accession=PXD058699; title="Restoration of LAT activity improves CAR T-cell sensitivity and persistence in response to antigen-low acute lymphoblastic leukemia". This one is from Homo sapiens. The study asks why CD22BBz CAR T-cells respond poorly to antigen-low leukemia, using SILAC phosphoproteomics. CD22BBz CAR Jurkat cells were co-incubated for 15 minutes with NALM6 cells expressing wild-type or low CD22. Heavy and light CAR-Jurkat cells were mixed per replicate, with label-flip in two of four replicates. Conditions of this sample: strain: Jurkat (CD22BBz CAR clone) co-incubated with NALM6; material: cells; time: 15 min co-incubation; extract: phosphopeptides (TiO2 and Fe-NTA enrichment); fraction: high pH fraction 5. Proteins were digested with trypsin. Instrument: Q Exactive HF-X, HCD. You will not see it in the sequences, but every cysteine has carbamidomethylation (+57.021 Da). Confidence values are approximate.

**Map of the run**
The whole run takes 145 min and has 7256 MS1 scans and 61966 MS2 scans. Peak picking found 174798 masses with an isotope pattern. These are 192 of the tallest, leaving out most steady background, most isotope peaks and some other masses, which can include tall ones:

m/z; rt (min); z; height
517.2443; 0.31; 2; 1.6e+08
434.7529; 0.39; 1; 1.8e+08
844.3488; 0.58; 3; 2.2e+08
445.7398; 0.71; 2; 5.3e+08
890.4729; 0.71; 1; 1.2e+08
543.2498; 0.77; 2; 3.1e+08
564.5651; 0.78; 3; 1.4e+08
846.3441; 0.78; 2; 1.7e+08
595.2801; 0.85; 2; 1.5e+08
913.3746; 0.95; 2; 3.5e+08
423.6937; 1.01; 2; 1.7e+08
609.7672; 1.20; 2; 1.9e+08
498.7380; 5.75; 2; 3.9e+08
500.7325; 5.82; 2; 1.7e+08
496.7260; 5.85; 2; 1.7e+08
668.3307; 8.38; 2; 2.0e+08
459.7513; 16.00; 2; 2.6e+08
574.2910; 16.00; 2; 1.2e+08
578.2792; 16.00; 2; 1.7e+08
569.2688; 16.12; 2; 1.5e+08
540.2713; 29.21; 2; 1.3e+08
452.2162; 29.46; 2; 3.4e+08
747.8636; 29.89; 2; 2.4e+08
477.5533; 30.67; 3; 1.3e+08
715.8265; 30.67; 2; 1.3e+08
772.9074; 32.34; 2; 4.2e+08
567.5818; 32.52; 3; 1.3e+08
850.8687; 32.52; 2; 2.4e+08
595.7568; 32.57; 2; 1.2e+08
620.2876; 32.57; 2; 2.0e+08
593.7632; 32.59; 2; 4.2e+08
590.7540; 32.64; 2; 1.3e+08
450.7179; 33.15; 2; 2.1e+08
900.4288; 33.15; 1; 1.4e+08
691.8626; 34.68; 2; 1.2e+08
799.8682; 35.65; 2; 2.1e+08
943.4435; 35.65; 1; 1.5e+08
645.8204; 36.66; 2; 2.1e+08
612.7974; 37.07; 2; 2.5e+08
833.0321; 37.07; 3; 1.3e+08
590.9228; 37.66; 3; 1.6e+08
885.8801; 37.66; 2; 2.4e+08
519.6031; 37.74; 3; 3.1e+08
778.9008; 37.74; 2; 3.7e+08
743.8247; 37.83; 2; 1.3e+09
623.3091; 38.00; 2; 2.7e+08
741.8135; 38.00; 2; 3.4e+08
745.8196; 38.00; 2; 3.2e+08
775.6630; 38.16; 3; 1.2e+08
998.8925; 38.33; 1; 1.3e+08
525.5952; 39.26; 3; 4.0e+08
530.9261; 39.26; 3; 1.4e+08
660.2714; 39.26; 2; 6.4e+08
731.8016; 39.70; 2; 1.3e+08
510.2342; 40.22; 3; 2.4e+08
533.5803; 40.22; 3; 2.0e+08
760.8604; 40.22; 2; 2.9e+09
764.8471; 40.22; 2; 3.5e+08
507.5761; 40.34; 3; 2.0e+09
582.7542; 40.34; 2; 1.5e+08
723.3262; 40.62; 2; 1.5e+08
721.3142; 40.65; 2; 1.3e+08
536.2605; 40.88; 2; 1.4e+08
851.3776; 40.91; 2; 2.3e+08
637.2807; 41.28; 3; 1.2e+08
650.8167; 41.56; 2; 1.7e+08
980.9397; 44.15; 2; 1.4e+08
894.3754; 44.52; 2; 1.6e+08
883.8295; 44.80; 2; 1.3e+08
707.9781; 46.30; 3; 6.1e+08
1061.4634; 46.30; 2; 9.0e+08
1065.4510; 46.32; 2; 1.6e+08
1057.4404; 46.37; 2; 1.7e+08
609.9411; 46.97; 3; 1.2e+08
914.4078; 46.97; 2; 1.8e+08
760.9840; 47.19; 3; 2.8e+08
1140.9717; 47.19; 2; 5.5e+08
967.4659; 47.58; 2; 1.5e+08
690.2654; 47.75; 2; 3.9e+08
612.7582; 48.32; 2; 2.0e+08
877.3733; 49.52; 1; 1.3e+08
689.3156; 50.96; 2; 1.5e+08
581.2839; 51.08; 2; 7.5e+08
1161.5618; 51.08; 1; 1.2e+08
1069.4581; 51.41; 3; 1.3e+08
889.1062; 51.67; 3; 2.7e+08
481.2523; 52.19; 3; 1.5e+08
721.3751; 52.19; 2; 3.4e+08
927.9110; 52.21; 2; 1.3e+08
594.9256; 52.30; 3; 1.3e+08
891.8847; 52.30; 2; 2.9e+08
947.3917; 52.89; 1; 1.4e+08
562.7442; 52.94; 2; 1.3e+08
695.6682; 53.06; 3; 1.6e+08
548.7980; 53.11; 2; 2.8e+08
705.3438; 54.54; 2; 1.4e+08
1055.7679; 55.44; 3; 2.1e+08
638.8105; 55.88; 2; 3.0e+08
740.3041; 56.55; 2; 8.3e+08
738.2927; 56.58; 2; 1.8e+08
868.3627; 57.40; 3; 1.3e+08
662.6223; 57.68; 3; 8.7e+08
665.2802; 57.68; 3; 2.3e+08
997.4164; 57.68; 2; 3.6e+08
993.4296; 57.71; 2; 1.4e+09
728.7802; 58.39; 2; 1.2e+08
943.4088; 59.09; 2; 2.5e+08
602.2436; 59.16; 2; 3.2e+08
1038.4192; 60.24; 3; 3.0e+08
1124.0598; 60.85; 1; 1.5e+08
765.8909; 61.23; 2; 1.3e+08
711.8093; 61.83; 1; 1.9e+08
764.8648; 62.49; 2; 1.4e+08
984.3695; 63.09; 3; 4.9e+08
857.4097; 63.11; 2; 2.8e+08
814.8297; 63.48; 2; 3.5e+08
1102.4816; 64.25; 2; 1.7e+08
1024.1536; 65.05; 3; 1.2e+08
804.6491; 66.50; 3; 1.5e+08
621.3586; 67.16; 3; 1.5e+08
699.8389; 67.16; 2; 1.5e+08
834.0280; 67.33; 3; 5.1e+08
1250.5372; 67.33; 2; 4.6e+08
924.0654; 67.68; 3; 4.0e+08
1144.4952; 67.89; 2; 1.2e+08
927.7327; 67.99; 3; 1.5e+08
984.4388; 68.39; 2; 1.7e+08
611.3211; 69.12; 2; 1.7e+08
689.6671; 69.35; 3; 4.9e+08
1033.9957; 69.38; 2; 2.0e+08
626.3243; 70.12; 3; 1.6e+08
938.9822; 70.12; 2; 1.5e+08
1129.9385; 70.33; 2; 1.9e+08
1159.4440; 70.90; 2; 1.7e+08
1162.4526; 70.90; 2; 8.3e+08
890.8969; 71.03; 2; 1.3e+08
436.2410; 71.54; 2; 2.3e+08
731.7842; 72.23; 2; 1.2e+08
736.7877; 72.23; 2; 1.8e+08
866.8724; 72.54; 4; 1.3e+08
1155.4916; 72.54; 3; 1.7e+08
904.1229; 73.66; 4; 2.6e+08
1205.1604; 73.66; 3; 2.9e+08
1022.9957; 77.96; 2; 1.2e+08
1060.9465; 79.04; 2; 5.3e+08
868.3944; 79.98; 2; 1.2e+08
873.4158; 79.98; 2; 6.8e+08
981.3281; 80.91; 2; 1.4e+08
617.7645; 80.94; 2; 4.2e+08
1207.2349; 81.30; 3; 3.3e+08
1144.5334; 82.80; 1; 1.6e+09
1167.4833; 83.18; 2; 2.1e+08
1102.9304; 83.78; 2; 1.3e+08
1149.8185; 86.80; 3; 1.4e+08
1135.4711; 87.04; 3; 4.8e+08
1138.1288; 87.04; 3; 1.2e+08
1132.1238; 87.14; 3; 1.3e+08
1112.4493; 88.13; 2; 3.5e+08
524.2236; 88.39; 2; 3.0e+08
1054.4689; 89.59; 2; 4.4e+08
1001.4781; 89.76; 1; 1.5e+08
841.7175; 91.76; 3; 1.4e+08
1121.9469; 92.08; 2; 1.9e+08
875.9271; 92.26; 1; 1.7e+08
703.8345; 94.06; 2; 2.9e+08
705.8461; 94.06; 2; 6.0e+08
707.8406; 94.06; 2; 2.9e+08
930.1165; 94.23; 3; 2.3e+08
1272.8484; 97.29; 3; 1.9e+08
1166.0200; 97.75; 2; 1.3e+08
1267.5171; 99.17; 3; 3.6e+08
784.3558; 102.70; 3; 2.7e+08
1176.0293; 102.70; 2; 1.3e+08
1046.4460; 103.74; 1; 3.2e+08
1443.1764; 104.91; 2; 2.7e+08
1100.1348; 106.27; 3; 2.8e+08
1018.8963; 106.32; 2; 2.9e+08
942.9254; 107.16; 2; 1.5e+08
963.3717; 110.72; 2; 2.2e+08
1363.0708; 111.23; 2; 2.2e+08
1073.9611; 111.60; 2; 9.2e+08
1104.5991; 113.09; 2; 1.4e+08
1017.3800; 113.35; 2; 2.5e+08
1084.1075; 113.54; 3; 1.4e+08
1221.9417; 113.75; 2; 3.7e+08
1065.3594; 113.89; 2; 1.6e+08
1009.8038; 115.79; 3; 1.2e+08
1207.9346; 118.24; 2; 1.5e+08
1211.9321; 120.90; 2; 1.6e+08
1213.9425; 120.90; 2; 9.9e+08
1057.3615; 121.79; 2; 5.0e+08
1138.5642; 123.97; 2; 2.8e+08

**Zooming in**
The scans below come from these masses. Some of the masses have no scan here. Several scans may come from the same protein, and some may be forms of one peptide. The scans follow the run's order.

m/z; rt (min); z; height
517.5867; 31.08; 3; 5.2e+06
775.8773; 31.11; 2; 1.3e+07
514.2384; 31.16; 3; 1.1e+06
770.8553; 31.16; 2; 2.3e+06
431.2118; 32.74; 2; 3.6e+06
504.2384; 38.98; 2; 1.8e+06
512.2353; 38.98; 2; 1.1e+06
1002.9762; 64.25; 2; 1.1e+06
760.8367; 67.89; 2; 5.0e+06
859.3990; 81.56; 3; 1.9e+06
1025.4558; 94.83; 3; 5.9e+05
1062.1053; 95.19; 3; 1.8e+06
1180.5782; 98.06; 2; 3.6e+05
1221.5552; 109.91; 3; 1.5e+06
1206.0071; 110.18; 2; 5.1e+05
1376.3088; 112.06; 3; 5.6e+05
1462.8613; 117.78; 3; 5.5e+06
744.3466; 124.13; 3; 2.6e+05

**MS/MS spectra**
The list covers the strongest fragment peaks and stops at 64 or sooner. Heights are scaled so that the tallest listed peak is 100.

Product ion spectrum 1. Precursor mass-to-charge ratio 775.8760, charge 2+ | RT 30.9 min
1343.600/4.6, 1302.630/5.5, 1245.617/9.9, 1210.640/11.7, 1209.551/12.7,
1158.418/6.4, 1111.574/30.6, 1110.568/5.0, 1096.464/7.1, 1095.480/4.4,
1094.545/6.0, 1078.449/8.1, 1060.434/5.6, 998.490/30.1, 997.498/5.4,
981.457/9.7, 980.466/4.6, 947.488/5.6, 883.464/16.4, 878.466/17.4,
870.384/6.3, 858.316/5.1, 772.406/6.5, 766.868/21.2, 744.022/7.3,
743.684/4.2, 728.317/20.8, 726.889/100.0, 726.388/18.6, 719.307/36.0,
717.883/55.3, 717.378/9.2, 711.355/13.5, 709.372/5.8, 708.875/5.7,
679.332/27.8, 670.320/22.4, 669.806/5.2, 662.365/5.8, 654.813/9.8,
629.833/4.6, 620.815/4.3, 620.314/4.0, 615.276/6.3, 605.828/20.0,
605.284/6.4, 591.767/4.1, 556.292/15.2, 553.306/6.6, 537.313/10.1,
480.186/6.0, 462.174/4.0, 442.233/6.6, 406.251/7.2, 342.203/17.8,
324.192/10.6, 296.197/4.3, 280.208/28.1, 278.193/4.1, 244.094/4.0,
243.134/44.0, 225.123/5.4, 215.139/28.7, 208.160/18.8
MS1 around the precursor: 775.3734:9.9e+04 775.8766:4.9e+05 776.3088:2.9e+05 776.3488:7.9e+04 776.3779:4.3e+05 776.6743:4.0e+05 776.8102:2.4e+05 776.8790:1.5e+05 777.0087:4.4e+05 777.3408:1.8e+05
Fragment assignments: y2 (208.160), y9 (1096.464), y10 (1209.551), y10++ (605.284), y11++ (654.813), y12++ (711.355), b2 (243.134), b3 (342.203), b11 (1343.600), y8-H3PO4 (883.464), y8-H3PO4++ (442.233), y9-H3PO4 (998.490), y9-H2O (1078.449), y10-H3PO4 (1111.574), y10-H3PO4++ (556.292), y11-H3PO4 (1210.640), y11-H3PO4++ (605.828), y12-H3PO4++ (662.365), b2-H2O (225.123), b3-H2O (324.192), b11-H3PO4 (1245.617), b12-H3PO4 (1302.630), a2 (215.139), parent-H3PO4++ (726.889), parent-H2O++ (766.868), int NE (244.094)
Proposed sequence: ELVLDNS[Phospho]R[Label:13C(6)]SNEGK[Label:2H(4)]
Chance of being right: 0.50
Not ruled out: ELVLDNSR[Label:13C(6)]S[Phospho]NEGK[Label:2H(4)] (0.45)
Same sequence; the site is what is uncertain.

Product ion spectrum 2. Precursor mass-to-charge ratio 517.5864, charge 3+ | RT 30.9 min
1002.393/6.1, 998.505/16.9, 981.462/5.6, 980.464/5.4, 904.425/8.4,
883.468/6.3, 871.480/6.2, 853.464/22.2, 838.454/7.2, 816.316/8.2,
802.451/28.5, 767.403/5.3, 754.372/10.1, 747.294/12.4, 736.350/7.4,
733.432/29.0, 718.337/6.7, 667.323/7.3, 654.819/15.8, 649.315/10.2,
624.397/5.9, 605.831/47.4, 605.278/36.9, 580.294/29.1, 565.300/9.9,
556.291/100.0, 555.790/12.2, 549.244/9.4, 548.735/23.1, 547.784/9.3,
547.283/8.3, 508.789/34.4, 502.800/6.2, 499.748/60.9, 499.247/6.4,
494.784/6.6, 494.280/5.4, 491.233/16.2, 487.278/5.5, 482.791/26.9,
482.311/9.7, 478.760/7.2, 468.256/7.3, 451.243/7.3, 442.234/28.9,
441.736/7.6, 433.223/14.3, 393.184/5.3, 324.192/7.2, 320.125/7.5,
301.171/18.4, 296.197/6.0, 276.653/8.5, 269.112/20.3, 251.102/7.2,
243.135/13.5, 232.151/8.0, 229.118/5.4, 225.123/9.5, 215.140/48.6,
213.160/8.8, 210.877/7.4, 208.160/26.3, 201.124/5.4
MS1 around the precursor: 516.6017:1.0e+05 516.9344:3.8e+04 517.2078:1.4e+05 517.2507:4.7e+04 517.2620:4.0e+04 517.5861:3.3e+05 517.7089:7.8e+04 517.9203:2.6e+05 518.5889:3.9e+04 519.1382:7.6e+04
Fragment assignments: y2 (208.160), y4 (451.243), y9++ (548.735), y10++ (605.278), y11++ (654.819), b2 (243.135), y8-H3PO4 (883.468), y8-H3PO4++ (442.234), y9-H3PO4 (998.505), y9-H3PO4++ (499.748), y10-H3PO4++ (556.291), y11-H3PO4++ (605.831), b2-H2O (225.123), b3-H2O (324.192), b6-NH3 (667.323), b7-NH3 (754.372), a2 (215.140), int LD-CO (201.124), int LV (213.160), int LD (229.118)
Proposed sequence: ELVLDNSR[Label:13C(6)]S[Phospho]NEGK[Label:2H(4)]
Chance of being right: 0.50
Not ruled out: ELVLDNS[Phospho]R[Label:13C(6)]SNEGK[Label:2H(4)] (0.45)
Same sequence; the site is what is uncertain.

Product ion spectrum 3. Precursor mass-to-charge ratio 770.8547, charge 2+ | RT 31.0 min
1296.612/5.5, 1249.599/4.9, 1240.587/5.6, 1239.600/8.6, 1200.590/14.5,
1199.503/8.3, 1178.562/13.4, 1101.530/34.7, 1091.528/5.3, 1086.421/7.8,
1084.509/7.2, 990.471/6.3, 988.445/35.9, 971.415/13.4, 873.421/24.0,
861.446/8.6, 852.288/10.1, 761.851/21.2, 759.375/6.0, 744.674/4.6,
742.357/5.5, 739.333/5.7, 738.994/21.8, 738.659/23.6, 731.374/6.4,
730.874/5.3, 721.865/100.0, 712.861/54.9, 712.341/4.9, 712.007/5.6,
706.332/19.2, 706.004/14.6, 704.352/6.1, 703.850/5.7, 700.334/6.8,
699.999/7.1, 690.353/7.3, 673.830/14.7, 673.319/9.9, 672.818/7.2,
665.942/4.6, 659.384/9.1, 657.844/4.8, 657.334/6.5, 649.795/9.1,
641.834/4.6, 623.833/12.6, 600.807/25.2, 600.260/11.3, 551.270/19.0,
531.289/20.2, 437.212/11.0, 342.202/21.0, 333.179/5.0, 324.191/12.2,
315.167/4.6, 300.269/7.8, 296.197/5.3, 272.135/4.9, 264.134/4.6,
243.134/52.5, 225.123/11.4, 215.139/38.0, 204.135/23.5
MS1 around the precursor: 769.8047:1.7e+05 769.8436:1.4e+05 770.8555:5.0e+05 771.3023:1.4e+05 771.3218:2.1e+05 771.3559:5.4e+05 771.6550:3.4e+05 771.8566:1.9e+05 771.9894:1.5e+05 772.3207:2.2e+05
Fragment assignments: y2 (204.135), y3 (333.179), y6 (690.353), y9 (1086.421), y10 (1199.503), y10++ (600.260), y11++ (649.795), y12++ (706.332), b2 (243.134), b3 (342.202), y3-H2O (315.167), y7-H3PO4 (759.375), y8-H3PO4 (873.421), y8-H3PO4++ (437.212), y9-H3PO4 (988.445), y10-H3PO4 (1101.530), y10-H3PO4++ (551.270), y11-H3PO4 (1200.590), y11-H3PO4++ (600.807), b2-H2O (225.123), b3-H2O (324.191), b11-H3PO4 (1239.600), b12-H3PO4 (1296.612), a2 (215.139), parent-H3PO4++ (721.865), parent-H2O++ (761.851)
Proposed sequence: ELVLDNS[Phospho]RSNEGK
Chance of being right: 0.95

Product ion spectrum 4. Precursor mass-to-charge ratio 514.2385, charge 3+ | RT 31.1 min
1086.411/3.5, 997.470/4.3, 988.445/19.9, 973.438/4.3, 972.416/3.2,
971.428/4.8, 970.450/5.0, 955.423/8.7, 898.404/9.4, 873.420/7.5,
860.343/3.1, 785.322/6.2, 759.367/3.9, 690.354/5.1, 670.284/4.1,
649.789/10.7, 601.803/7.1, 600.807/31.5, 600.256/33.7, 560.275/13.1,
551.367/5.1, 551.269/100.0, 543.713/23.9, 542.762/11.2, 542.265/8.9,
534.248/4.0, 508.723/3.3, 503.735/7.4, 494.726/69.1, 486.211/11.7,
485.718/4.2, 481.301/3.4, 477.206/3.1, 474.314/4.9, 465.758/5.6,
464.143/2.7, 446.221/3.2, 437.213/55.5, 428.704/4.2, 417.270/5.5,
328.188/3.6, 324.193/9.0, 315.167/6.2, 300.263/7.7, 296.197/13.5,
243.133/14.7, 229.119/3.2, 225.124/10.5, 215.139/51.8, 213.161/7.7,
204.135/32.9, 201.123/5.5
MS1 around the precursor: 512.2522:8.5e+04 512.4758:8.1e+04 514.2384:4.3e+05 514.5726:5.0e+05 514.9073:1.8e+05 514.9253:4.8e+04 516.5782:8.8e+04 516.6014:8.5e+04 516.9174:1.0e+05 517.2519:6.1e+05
Same neutral mass as scan 3, in a different charge state and at about the same time. Shared peaks include that scan's b2, y2, y6, y9, y10++ and y11++.
Fragment assignments: y2 (204.135), y5 (534.248), y6 (690.354), y9 (1086.411), y9++ (543.713), y10++ (600.256), y11++ (649.789), b2 (243.133), y3-H2O (315.167), y7-H3PO4 (759.367), y8-H3PO4 (873.420), y8-H3PO4++ (437.213), y9-H3PO4 (988.445), y9-H3PO4++ (494.726), y10-H3PO4++ (551.269), y11-H3PO4++ (600.807), b2-H2O (225.124), b3-H2O (324.193), a2 (215.139), int LD-CO (201.123), int LV (213.161), int LD (229.119), int VLD (328.188)
Proposed sequence: ELVLDNS[Phospho]RSNEGK
Chance of being right: 0.95

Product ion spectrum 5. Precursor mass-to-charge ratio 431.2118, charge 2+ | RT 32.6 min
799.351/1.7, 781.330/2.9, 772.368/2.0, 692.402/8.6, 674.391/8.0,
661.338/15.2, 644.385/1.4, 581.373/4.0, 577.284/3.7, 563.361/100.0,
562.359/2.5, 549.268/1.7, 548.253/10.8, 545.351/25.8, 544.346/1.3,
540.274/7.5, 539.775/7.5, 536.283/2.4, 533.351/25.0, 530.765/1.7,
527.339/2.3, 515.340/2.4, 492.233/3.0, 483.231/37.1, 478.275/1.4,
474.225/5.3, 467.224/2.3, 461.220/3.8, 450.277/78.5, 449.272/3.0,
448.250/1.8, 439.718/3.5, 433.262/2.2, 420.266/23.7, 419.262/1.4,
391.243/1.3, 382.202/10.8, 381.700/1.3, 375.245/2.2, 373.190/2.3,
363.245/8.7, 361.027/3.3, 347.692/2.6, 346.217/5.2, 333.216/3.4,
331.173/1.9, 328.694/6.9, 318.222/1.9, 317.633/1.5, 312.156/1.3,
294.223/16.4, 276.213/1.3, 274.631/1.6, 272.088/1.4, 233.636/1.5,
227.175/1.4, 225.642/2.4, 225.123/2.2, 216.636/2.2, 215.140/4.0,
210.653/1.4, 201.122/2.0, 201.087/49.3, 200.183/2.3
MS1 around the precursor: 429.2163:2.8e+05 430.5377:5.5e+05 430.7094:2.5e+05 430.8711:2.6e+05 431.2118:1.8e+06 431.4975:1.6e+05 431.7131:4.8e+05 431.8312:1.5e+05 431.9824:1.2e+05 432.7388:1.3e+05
Fragment assignments: y2 (294.223), y3 (461.220), y4 (548.253), y4++ (274.631), y5 (661.338), y5++ (331.173), b2 (201.087), y2-H2O (276.213), y3-H3PO4 (363.245), y4-H3PO4 (450.277), y4-H3PO4++ (225.642), y5-H3PO4 (563.361), y6-H3PO4 (692.402), y6-H2O (772.368), int IS (201.122)
Proposed sequence: AEISS[Phospho]IR[Label:13C(6)]
Chance of being right: 0.50
Not ruled out: AELSS[Phospho]IR[Label:13C(6)] (0.50)
Leucine and isoleucine cannot be told apart here.

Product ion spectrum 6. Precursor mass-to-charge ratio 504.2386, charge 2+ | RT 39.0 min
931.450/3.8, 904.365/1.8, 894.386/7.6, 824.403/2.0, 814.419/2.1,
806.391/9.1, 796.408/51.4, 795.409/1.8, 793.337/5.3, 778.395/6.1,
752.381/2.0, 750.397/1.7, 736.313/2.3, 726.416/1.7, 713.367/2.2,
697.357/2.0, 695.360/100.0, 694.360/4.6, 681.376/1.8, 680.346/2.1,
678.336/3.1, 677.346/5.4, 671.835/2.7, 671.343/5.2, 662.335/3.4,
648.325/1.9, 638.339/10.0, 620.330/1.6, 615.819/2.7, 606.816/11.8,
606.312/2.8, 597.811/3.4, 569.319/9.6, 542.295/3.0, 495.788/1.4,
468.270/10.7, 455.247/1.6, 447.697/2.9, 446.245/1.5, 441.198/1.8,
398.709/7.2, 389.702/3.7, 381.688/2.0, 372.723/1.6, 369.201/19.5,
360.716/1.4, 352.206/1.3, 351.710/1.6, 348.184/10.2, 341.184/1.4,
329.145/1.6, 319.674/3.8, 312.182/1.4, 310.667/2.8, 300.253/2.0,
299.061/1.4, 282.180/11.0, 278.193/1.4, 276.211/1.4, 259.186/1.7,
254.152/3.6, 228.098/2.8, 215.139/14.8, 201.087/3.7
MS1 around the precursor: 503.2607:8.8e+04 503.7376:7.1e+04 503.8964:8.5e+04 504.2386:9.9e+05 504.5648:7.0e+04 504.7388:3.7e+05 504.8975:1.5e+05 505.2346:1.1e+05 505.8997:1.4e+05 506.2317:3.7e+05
Fragment assignments: y2 (312.182), y3 (369.201), y4 (468.270), y5 (569.319), y6 (736.313), y7 (793.337), y8 (894.386), y8++ (447.697), b2 (215.139), y6-H3PO4 (638.339), y6-H3PO4++ (319.674), y7-H3PO4 (695.360), y7-H3PO4++ (348.184), y8-H3PO4 (796.408), y8-H3PO4++ (398.709), b3-H2O (254.152), b4-H3PO4 (341.184), parent-H3PO4++ (455.247)
Proposed sequence: LTGS[Phospho]TVGMR[Label:13C(6)]
Chance of being right: 0.99

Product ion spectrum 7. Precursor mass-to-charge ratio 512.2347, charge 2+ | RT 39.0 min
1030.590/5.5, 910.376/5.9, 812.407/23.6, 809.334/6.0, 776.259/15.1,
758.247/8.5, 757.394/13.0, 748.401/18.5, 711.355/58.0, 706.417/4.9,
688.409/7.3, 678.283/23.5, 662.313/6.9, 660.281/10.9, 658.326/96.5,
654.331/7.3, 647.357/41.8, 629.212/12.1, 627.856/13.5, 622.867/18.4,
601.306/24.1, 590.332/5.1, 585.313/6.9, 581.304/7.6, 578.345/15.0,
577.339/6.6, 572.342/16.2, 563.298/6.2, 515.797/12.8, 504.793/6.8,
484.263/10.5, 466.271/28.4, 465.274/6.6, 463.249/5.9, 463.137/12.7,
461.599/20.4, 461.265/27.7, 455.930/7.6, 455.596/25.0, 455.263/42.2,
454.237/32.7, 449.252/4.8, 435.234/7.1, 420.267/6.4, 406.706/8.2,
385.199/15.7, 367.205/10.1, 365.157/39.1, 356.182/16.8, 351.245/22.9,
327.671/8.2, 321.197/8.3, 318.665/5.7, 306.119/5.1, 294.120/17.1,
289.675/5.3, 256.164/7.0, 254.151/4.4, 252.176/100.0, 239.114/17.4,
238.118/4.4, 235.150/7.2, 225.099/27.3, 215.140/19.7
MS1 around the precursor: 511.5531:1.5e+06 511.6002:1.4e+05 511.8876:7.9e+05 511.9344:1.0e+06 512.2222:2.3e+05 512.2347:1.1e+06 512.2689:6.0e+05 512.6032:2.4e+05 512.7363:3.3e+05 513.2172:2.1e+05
Compared with scan 6, the neutral mass is about 15.99 Da heavier. The peaks in common include scan 6's b2. Shifted by that mass: scan 6's y3 to 385.199, y4 to 484.263, y5 to 585.313, y7 to 809.334, y8 to 910.376.
Fragment assignments: y3 (385.199), y4 (484.263), y5 (585.313), y7 (809.334), y8 (910.376), b2 (215.140), y3-CH4SO (321.197), y4-CH4SO (420.267), y6-H3PO4 (654.331), y6-H3PO4++ (327.671), y7-H3PO4 (711.355), y7-H3PO4++ (356.182), y8-H3PO4 (812.407), y8-H3PO4++ (406.706), b3-H2O (254.151), b7-H2O (678.283), parent-H3PO4++ (463.249)
Proposed sequence: LTGS[Phospho]TVGM[Oxidation]R[Label:13C(6)]
Chance of being right: 0.98

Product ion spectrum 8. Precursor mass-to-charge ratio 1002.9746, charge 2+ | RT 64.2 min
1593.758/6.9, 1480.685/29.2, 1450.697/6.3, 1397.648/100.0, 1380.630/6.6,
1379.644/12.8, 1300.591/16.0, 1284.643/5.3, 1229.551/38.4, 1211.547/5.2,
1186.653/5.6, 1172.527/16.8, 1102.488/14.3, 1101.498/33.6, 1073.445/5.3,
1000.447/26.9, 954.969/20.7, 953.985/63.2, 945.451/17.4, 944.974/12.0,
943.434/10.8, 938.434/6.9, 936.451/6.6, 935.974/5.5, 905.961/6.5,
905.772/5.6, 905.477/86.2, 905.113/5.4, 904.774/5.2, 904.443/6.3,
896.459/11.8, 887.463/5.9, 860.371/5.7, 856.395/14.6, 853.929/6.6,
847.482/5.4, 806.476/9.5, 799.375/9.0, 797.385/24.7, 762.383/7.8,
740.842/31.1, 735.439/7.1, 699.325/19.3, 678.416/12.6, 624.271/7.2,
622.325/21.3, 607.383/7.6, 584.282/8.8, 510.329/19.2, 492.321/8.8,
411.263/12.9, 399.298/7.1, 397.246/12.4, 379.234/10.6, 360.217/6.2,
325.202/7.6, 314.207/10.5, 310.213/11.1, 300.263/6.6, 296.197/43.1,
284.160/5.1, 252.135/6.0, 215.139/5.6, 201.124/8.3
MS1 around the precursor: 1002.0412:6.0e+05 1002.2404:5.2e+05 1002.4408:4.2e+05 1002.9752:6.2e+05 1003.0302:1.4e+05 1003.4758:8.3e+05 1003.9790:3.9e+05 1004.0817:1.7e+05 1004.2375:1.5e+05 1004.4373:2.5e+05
Fragment assignments: y3 (325.202), y6 (584.282), y9 (799.375), y10 (856.395), y11 (943.434), y12 (1000.447), y13 (1101.498), y14 (1172.527), y15 (1229.551), y16 (1300.591), y17 (1397.648), y17++ (699.325), b2 (201.124), b3 (314.207), y15-H2O (1211.547), y17-H2O (1379.644), y17-NH3 (1380.630), y18-H3PO4 (1480.685), y18-H3PO4++ (740.842), y19-H3PO4 (1593.758), y19-H3PO4++ (797.385), y20-H3PO4++ (853.929), b3-H2O (296.197), b5-H3PO4 (510.329), b6-H3PO4 (607.383), b7-H3PO4 (678.416), b8-H3PO4 (735.439), b9-H3PO4 (806.476), parent-H3PO4++ (953.985), int TL (215.139)
Proposed sequence: VTLLT[Phospho]PAGATGSGGGTSGDSSK[Label:2H(4)]
Chance of being right: 0.99

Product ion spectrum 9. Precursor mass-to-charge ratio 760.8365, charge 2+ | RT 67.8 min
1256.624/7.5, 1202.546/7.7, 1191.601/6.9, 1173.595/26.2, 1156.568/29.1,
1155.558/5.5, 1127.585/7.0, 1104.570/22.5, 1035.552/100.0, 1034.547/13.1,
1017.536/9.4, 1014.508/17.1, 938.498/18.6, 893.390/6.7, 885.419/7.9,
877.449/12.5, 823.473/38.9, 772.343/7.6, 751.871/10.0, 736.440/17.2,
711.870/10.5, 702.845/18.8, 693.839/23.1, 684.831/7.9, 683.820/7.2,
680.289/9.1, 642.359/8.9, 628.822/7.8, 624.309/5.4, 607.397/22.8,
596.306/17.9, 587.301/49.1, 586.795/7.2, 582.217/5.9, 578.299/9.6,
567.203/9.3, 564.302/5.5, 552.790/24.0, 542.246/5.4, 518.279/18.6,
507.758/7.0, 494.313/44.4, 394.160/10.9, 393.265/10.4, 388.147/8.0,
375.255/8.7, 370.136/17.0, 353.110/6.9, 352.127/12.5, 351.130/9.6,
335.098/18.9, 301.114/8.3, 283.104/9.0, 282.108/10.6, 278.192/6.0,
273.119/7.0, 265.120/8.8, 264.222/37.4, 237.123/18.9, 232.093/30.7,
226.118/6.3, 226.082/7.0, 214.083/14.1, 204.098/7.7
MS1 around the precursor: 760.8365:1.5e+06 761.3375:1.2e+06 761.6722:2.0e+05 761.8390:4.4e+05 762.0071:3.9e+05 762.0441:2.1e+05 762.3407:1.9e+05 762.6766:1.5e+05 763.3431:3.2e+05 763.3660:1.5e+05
Fragment assignments: y2 (264.222), y3 (393.265), y4 (494.313), y5 (607.397), y6 (736.440), y7 (823.473), y8 (938.498), y9 (1035.552), y9++ (518.279), y10 (1202.546), b3 (232.093), y3-H2O (375.255), y9-H2O (1017.536), y10-H3PO4 (1104.570), y10-H3PO4++ (552.790), y11-H3PO4 (1191.601), y11-H3PO4++ (596.306), b3-H2O (214.083), b4-H2O (301.114), b5-H3PO4 (388.147), a3 (204.098), int PDSEI (542.246)
Proposed sequence: SGSSS[Phospho]PDSEITELK[Label:2H(4)]
Chance of being right: 0.99

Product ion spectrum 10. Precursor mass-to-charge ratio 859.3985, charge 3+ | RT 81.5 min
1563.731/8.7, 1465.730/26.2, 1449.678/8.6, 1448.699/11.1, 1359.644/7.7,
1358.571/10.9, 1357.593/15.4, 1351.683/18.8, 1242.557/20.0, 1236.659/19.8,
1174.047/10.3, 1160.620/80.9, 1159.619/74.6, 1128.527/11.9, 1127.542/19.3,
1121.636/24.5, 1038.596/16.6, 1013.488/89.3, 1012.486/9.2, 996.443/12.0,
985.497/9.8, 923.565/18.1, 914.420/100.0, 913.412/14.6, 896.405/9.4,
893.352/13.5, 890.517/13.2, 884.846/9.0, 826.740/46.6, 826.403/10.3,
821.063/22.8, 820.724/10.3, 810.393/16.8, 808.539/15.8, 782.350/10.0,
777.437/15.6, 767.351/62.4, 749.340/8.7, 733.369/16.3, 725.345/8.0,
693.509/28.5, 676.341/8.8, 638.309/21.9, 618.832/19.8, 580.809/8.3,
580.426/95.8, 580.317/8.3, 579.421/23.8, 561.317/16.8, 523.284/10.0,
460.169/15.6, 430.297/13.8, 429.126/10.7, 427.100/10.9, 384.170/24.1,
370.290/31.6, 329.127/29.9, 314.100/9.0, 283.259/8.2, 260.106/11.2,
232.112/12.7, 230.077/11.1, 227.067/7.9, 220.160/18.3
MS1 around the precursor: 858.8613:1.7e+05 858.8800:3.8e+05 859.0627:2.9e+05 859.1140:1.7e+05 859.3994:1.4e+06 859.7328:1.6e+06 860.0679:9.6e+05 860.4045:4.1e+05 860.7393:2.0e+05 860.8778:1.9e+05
Fragment assignments: y2 (283.259), y3 (370.290), y5 (580.426), y6 (693.509), y7 (808.539), y8 (923.565), y9 (1038.596), y12 (1449.678), y12++ (725.345), y13++ (782.350), b5 (523.284), b6 (638.309), b7 (767.351), b8 (914.420), b9 (1013.488), b10 (1127.542), b11 (1242.557), b12 (1357.593), b15++ (884.846), y10-H3PO4 (1121.636), y10-H3PO4++ (561.317), y11-H3PO4 (1236.659), y11-H3PO4++ (618.832), y12-H3PO4 (1351.683), y12-H3PO4++ (676.341), y13-H3PO4 (1465.730), y13-H3PO4++ (733.369), b7-H2O (749.340), b8-H2O (896.405), b16-H3PO4++ (893.352), a9 (985.497), parent-H3PO4+++ (826.740), int SK[Label:2H(4)] (220.160), int ND (230.077), int PISK[Label:2H(4)] (430.297)
Proposed sequence: K[Label:2H(4)]GGEFDEFVNDDT[Phospho]DDDLPISK[Label:2H(4)]K[Label:2H(4)]
Chance of being right: 0.99

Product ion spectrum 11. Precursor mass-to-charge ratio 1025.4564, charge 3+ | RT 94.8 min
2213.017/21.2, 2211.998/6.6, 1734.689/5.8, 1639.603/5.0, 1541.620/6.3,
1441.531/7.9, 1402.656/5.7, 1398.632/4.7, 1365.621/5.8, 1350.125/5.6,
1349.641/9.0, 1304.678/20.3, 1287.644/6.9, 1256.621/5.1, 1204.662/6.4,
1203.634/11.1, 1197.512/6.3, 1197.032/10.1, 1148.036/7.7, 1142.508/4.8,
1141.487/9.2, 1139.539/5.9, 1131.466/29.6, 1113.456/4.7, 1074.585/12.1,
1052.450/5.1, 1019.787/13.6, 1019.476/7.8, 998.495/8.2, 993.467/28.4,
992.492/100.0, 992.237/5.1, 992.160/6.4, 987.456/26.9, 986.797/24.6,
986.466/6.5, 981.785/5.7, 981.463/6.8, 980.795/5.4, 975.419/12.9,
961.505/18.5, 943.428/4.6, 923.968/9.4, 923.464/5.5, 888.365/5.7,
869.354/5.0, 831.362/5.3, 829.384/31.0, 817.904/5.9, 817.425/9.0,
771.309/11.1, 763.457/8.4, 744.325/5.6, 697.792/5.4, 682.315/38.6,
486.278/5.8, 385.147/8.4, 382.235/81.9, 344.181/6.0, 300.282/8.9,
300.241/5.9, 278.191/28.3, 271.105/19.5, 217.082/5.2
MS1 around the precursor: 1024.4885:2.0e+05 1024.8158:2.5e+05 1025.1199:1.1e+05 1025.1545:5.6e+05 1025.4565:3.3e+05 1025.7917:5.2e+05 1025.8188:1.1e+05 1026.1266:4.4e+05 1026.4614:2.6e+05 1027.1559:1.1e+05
Fragment assignments: y2 (271.105), y3 (385.147), y6 (682.315), y7 (829.384), y8 (961.505), y9 (1074.585), y10 (1203.634), y11 (1304.678), y14++ (817.425), y16++ (923.464), b2 (217.082), b6 (744.325), b7 (831.362), b9 (975.419), b13 (1441.531), b21++ (1197.032), y11-NH3 (1287.644), b11-H3PO4 (1131.466), b15-H2O (1639.603), b21-H3PO4++ (1148.036), parent-NH3+++ (1019.787), int EIT (344.181), y16++ 13C (923.968)
Proposed sequence: DTYSDR[Label:13C(6)]SGSSS[Phospho]PDSEITELK[Label:2H(4)]FPSINHD
Chance of being right: 0.80
Not ruled out: DTYSDR[Label:13C(6)]SGSS[Phospho]SPDSEITELK[Label:2H(4)]FPSINHD (0.20)
Same sequence; the site is what is uncertain.

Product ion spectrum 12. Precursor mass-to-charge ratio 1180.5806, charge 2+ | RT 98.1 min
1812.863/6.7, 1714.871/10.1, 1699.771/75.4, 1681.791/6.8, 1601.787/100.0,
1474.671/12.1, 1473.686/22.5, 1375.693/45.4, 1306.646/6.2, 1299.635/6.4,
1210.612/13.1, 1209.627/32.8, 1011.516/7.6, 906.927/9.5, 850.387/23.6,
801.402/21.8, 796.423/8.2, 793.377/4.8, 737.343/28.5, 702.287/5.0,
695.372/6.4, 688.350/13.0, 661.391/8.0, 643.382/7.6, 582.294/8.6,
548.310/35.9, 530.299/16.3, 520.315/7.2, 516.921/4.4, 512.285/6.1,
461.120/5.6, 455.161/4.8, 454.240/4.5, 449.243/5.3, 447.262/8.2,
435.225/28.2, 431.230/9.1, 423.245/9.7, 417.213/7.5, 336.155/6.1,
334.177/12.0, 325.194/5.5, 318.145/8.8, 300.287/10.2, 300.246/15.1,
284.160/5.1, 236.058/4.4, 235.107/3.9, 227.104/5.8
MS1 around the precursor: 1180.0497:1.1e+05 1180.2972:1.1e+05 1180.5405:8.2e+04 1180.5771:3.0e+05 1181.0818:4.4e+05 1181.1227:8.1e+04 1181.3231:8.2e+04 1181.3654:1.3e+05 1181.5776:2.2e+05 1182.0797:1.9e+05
Fragment assignments: y3 (325.194), y4 (454.240), y5 (582.294), y6 (695.372), y7 (796.423), y9 (1011.516), y11 (1209.627), y13 (1473.686), y13++ (737.343), y15 (1699.771), y15++ (850.387), y16 (1812.863), y16++ (906.927), b4 (449.243), b5 (548.310), b6 (661.391), y13-H3PO4 (1375.693), y13-H3PO4++ (688.350), y15-H3PO4 (1601.787), y15-H3PO4++ (801.402), y16-H3PO4 (1714.871), b3-H2O (284.160), b4-H2O (431.230), b5-H2O (530.299), b6-H2O (643.382), a5 (520.315), int PE (227.104), int SF (235.107), int TSF-H2O (318.145), int SFV (334.177), int TSF (336.155), int TSFV (435.225), int SFVI (447.262)
Proposed sequence: ITSFVIPEPS[Phospho]PTSQTIQEGSR[Label:13C(6)]
Chance of being right: 0.98

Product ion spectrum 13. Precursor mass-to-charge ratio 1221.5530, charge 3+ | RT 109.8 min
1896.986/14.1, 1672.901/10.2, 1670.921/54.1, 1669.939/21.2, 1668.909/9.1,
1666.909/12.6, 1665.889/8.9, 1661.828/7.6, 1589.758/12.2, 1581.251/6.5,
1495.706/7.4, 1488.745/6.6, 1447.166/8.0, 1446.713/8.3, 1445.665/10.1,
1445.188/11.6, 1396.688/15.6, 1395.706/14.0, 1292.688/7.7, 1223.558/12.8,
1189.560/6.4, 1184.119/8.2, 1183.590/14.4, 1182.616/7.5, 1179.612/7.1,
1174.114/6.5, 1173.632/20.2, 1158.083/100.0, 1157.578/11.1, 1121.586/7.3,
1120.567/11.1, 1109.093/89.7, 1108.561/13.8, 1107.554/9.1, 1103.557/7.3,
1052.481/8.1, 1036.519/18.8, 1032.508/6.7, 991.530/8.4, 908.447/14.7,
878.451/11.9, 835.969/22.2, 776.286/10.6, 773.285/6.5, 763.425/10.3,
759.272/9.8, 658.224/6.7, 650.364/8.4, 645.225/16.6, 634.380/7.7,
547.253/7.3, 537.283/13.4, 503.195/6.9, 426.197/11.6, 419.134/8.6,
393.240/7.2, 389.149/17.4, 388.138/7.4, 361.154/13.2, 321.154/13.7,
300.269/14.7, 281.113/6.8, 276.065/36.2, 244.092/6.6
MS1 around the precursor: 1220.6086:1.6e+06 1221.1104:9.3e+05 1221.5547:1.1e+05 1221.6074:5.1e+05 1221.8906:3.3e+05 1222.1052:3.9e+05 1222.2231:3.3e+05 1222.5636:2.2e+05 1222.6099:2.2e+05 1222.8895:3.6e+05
Fragment assignments: y3 (393.240), y5 (634.380), y6 (763.425), y7 (878.451), y8 (991.530), y9 (1120.567), b2 (276.065), b3 (389.149), b4 (503.195), b7 (776.286), y9-NH3 (1103.557), y13-H3PO4 (1488.745), y22-H3PO4++ (1182.616), a3 (361.154)
Proposed sequence: CDINGDTPNVDPLTHAALGDAS[Phospho]EVEIDELQNQK[Label:2H(4)]
Chance of being right: 0.85

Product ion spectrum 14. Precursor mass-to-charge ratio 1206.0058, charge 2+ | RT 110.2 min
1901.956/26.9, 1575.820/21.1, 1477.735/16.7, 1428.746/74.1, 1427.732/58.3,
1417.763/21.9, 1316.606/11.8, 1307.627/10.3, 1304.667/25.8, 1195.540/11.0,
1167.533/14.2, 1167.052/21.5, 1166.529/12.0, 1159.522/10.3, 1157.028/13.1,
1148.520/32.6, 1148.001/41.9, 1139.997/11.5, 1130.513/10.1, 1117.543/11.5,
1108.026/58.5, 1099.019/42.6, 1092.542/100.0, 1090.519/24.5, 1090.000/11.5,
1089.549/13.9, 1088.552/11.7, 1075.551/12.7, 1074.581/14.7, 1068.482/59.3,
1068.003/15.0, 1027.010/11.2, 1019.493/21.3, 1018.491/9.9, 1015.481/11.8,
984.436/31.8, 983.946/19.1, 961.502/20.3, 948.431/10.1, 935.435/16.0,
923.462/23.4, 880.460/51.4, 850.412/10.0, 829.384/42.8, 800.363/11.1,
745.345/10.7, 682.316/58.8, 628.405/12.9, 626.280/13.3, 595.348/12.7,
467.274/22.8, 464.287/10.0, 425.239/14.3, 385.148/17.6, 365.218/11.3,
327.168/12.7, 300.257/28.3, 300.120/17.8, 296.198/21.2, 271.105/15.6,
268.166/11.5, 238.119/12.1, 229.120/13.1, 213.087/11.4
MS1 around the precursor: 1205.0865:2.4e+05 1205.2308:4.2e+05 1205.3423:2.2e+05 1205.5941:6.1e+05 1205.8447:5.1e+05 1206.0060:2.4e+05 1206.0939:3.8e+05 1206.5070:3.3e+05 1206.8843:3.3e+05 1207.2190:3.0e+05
Fragment assignments: y2 (271.105), y3 (385.148), y6 (682.316), y7 (829.384), y8 (961.502), y9 (1074.581), y11 (1304.667), y12 (1417.763), y16++ (923.462), parent-H3PO4++ (1157.028)
Proposed sequence: S[Phospho]GSSS[Phospho]PDSEITELK[Label:2H(4)]FPSINHD
Chance of being right: 0.40
Not ruled out: S[Phospho]GSS[Phospho]SPDSEITELK[Label:2H(4)]FPSINHD (0.15); SGSS[Phospho]S[Phospho]PDSEITELK[Label:2H(4)]FPSINHD (0.10); S[Phospho]GS[Phospho]SSPDSEITELK[Label:2H(4)]FPSINHD (0.10)
Same sequence; the site is what is uncertain.

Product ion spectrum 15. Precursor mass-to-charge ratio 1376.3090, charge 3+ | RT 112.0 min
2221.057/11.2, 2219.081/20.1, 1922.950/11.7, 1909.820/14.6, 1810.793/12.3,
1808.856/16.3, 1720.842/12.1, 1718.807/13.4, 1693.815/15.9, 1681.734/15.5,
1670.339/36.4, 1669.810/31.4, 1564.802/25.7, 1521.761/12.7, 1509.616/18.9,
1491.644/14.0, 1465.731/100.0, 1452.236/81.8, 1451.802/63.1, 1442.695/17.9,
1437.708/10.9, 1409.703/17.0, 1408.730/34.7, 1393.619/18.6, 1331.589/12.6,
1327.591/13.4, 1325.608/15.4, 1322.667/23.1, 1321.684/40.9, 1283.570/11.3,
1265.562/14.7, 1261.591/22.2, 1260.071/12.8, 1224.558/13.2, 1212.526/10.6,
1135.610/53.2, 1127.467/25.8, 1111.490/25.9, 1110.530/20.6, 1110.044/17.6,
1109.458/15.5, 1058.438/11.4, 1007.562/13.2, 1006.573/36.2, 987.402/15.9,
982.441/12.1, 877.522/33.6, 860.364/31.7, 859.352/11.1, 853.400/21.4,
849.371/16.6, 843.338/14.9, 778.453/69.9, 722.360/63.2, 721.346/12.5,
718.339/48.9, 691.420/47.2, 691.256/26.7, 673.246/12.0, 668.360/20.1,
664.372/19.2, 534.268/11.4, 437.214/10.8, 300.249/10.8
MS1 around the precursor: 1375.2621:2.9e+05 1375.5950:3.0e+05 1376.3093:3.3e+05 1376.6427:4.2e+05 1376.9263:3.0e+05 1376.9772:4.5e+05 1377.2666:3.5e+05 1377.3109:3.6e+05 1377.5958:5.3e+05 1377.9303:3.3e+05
Fragment assignments: y7 (691.420), y8 (778.453), y9 (877.522), y10 (1006.573), y11 (1135.610), y12 (1321.684), y13 (1408.730), y14 (1465.731), y15 (1564.802), y16 (1693.815), y17 (1808.856), y21 (2219.081), y21++ (1110.044), y32++ (1718.807), b7 (691.256), b9 (859.352), b10 (987.402), b11 (1058.438), b25++ (1331.589), y29-H3PO4++ (1521.761), y32-H3PO4++ (1669.810), b7-H2O (673.246), b12-H3PO4 (1127.467), b22-H3PO4 (2221.057)
Proposed sequence: SSQDGDTPAQAS[Phospho]PPEEK[Label:2H(4)]VPAELDEVGSWEEVSPATAAVR[Label:13C(6)]
Chance of being right: 0.90

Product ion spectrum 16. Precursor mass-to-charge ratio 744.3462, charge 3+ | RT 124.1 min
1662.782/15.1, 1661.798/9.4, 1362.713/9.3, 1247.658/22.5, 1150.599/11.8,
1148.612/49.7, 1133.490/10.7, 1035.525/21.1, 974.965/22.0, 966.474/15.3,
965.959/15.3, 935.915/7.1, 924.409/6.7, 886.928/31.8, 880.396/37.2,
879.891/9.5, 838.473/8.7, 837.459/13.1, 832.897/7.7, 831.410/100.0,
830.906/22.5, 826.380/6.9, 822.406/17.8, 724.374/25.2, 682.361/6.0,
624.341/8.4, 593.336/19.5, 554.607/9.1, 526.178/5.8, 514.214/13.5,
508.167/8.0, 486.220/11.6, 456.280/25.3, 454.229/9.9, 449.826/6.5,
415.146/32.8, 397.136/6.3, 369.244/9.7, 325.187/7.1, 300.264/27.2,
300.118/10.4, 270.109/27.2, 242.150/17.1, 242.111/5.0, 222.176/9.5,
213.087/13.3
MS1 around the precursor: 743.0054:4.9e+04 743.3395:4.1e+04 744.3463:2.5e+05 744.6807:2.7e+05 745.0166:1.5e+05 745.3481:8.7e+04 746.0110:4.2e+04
Fragment assignments: y2 (222.176), y3 (369.244), y4 (456.280), y5 (593.336), y6 (724.374), y7 (837.459), y9 (1133.490), y15++ (880.396), b3 (242.150), y9-H3PO4 (1035.525), y10-H3PO4 (1148.612), y11-H3PO4++ (624.341), y12-H3PO4 (1362.713), y15-H3PO4 (1661.798), y15-H3PO4++ (831.410), y16-H2O++ (935.915), y18-H3PO4++ (974.965), b4-H2O (325.187), b5-H2O (454.229), int PD (213.087), int PDS (300.118), int PDSD (415.146), int PDSDV (514.214)
Proposed sequence: AIGTEPDSDVLS[Phospho]EIMHSFAK[Label:2H(4)]
Chance of being right: 0.99

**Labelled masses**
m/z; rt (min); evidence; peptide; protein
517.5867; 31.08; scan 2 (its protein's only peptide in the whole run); ELVLDNSR[Label:13C(6)]S[Phospho]NEGK[Label:2H(4)] (site uncertain); ANP32A (rests on one peptide)
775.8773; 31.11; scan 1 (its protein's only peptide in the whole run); ELVLDNS[Phospho]R[Label:13C(6)]SNEGK[Label:2H(4)] (site uncertain); ANP32A (rests on one peptide)
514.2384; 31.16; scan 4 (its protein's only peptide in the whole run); ELVLDNS[Phospho]RSNEGK; ANP32A (rests on one peptide)
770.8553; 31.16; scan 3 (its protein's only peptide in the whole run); ELVLDNS[Phospho]RSNEGK; ANP32A (rests on one peptide)
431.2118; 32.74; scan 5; AEISS[Phospho]IR[Label:13C(6)] (I or L uncertain); PLEKHA5 (or a close relative)
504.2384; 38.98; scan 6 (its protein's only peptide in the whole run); LTGS[Phospho]TVGMR[Label:13C(6)]; MVD (rests on one peptide)
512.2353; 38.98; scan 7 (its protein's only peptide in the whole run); LTGS[Phospho]TVGM[Oxidation]R[Label:13C(6)]; MVD (rests on one peptide)
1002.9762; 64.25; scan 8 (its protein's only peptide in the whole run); VTLLT[Phospho]PAGATGSGGGTSGDSSK[Label:2H(4)]; UPF3B (rests on one peptide)
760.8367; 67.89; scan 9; SGSSS[Phospho]PDSEITELK[Label:2H(4)]; CTPS1
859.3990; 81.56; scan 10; K[Label:2H(4)]GGEFDEFVNDDT[Phospho]DDDLPISK[Label:2H(4)]K[Label:2H(4)]; CTR9
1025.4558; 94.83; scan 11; DTYSDR[Label:13C(6)]SGSSS[Phospho]PDSEITELK[Label:2H(4)]FPSINHD (site uncertain); CTPS1
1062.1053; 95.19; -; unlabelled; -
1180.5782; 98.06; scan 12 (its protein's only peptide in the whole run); ITSFVIPEPS[Phospho]PTSQTIQEGSR[Label:13C(6)]; EIF2D (rests on one peptide)
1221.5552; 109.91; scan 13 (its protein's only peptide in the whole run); CDINGDTPNVDPLTHAALGDAS[Phospho]EVEIDELQNQK[Label:2H(4)]; MADD (rests on one peptide)
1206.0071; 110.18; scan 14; S[Phospho]GSSS[Phospho]PDSEITELK[Label:2H(4)]FPSINHD (only a guess); CTPS1, if the peptide is right
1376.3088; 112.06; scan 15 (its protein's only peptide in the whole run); SSQDGDTPAQAS[Phospho]PPEEK[Label:2H(4)]VPAELDEVGSWEEVSPATAAVR[Label:13C(6)]; ARHGAP27 (rests on one peptide)
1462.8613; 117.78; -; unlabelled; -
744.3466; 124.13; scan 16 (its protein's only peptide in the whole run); AIGTEPDSDVLS[Phospho]EIMHSFAK[Label:2H(4)]; IPO5 (rests on one peptide)

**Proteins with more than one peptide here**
- Scans 9 and 11: 2 peptides of CTP synthase 1 (CTPS1, P17812). These scans cover residues 565-591 of its 591 residues. Scan 14 may belong here too.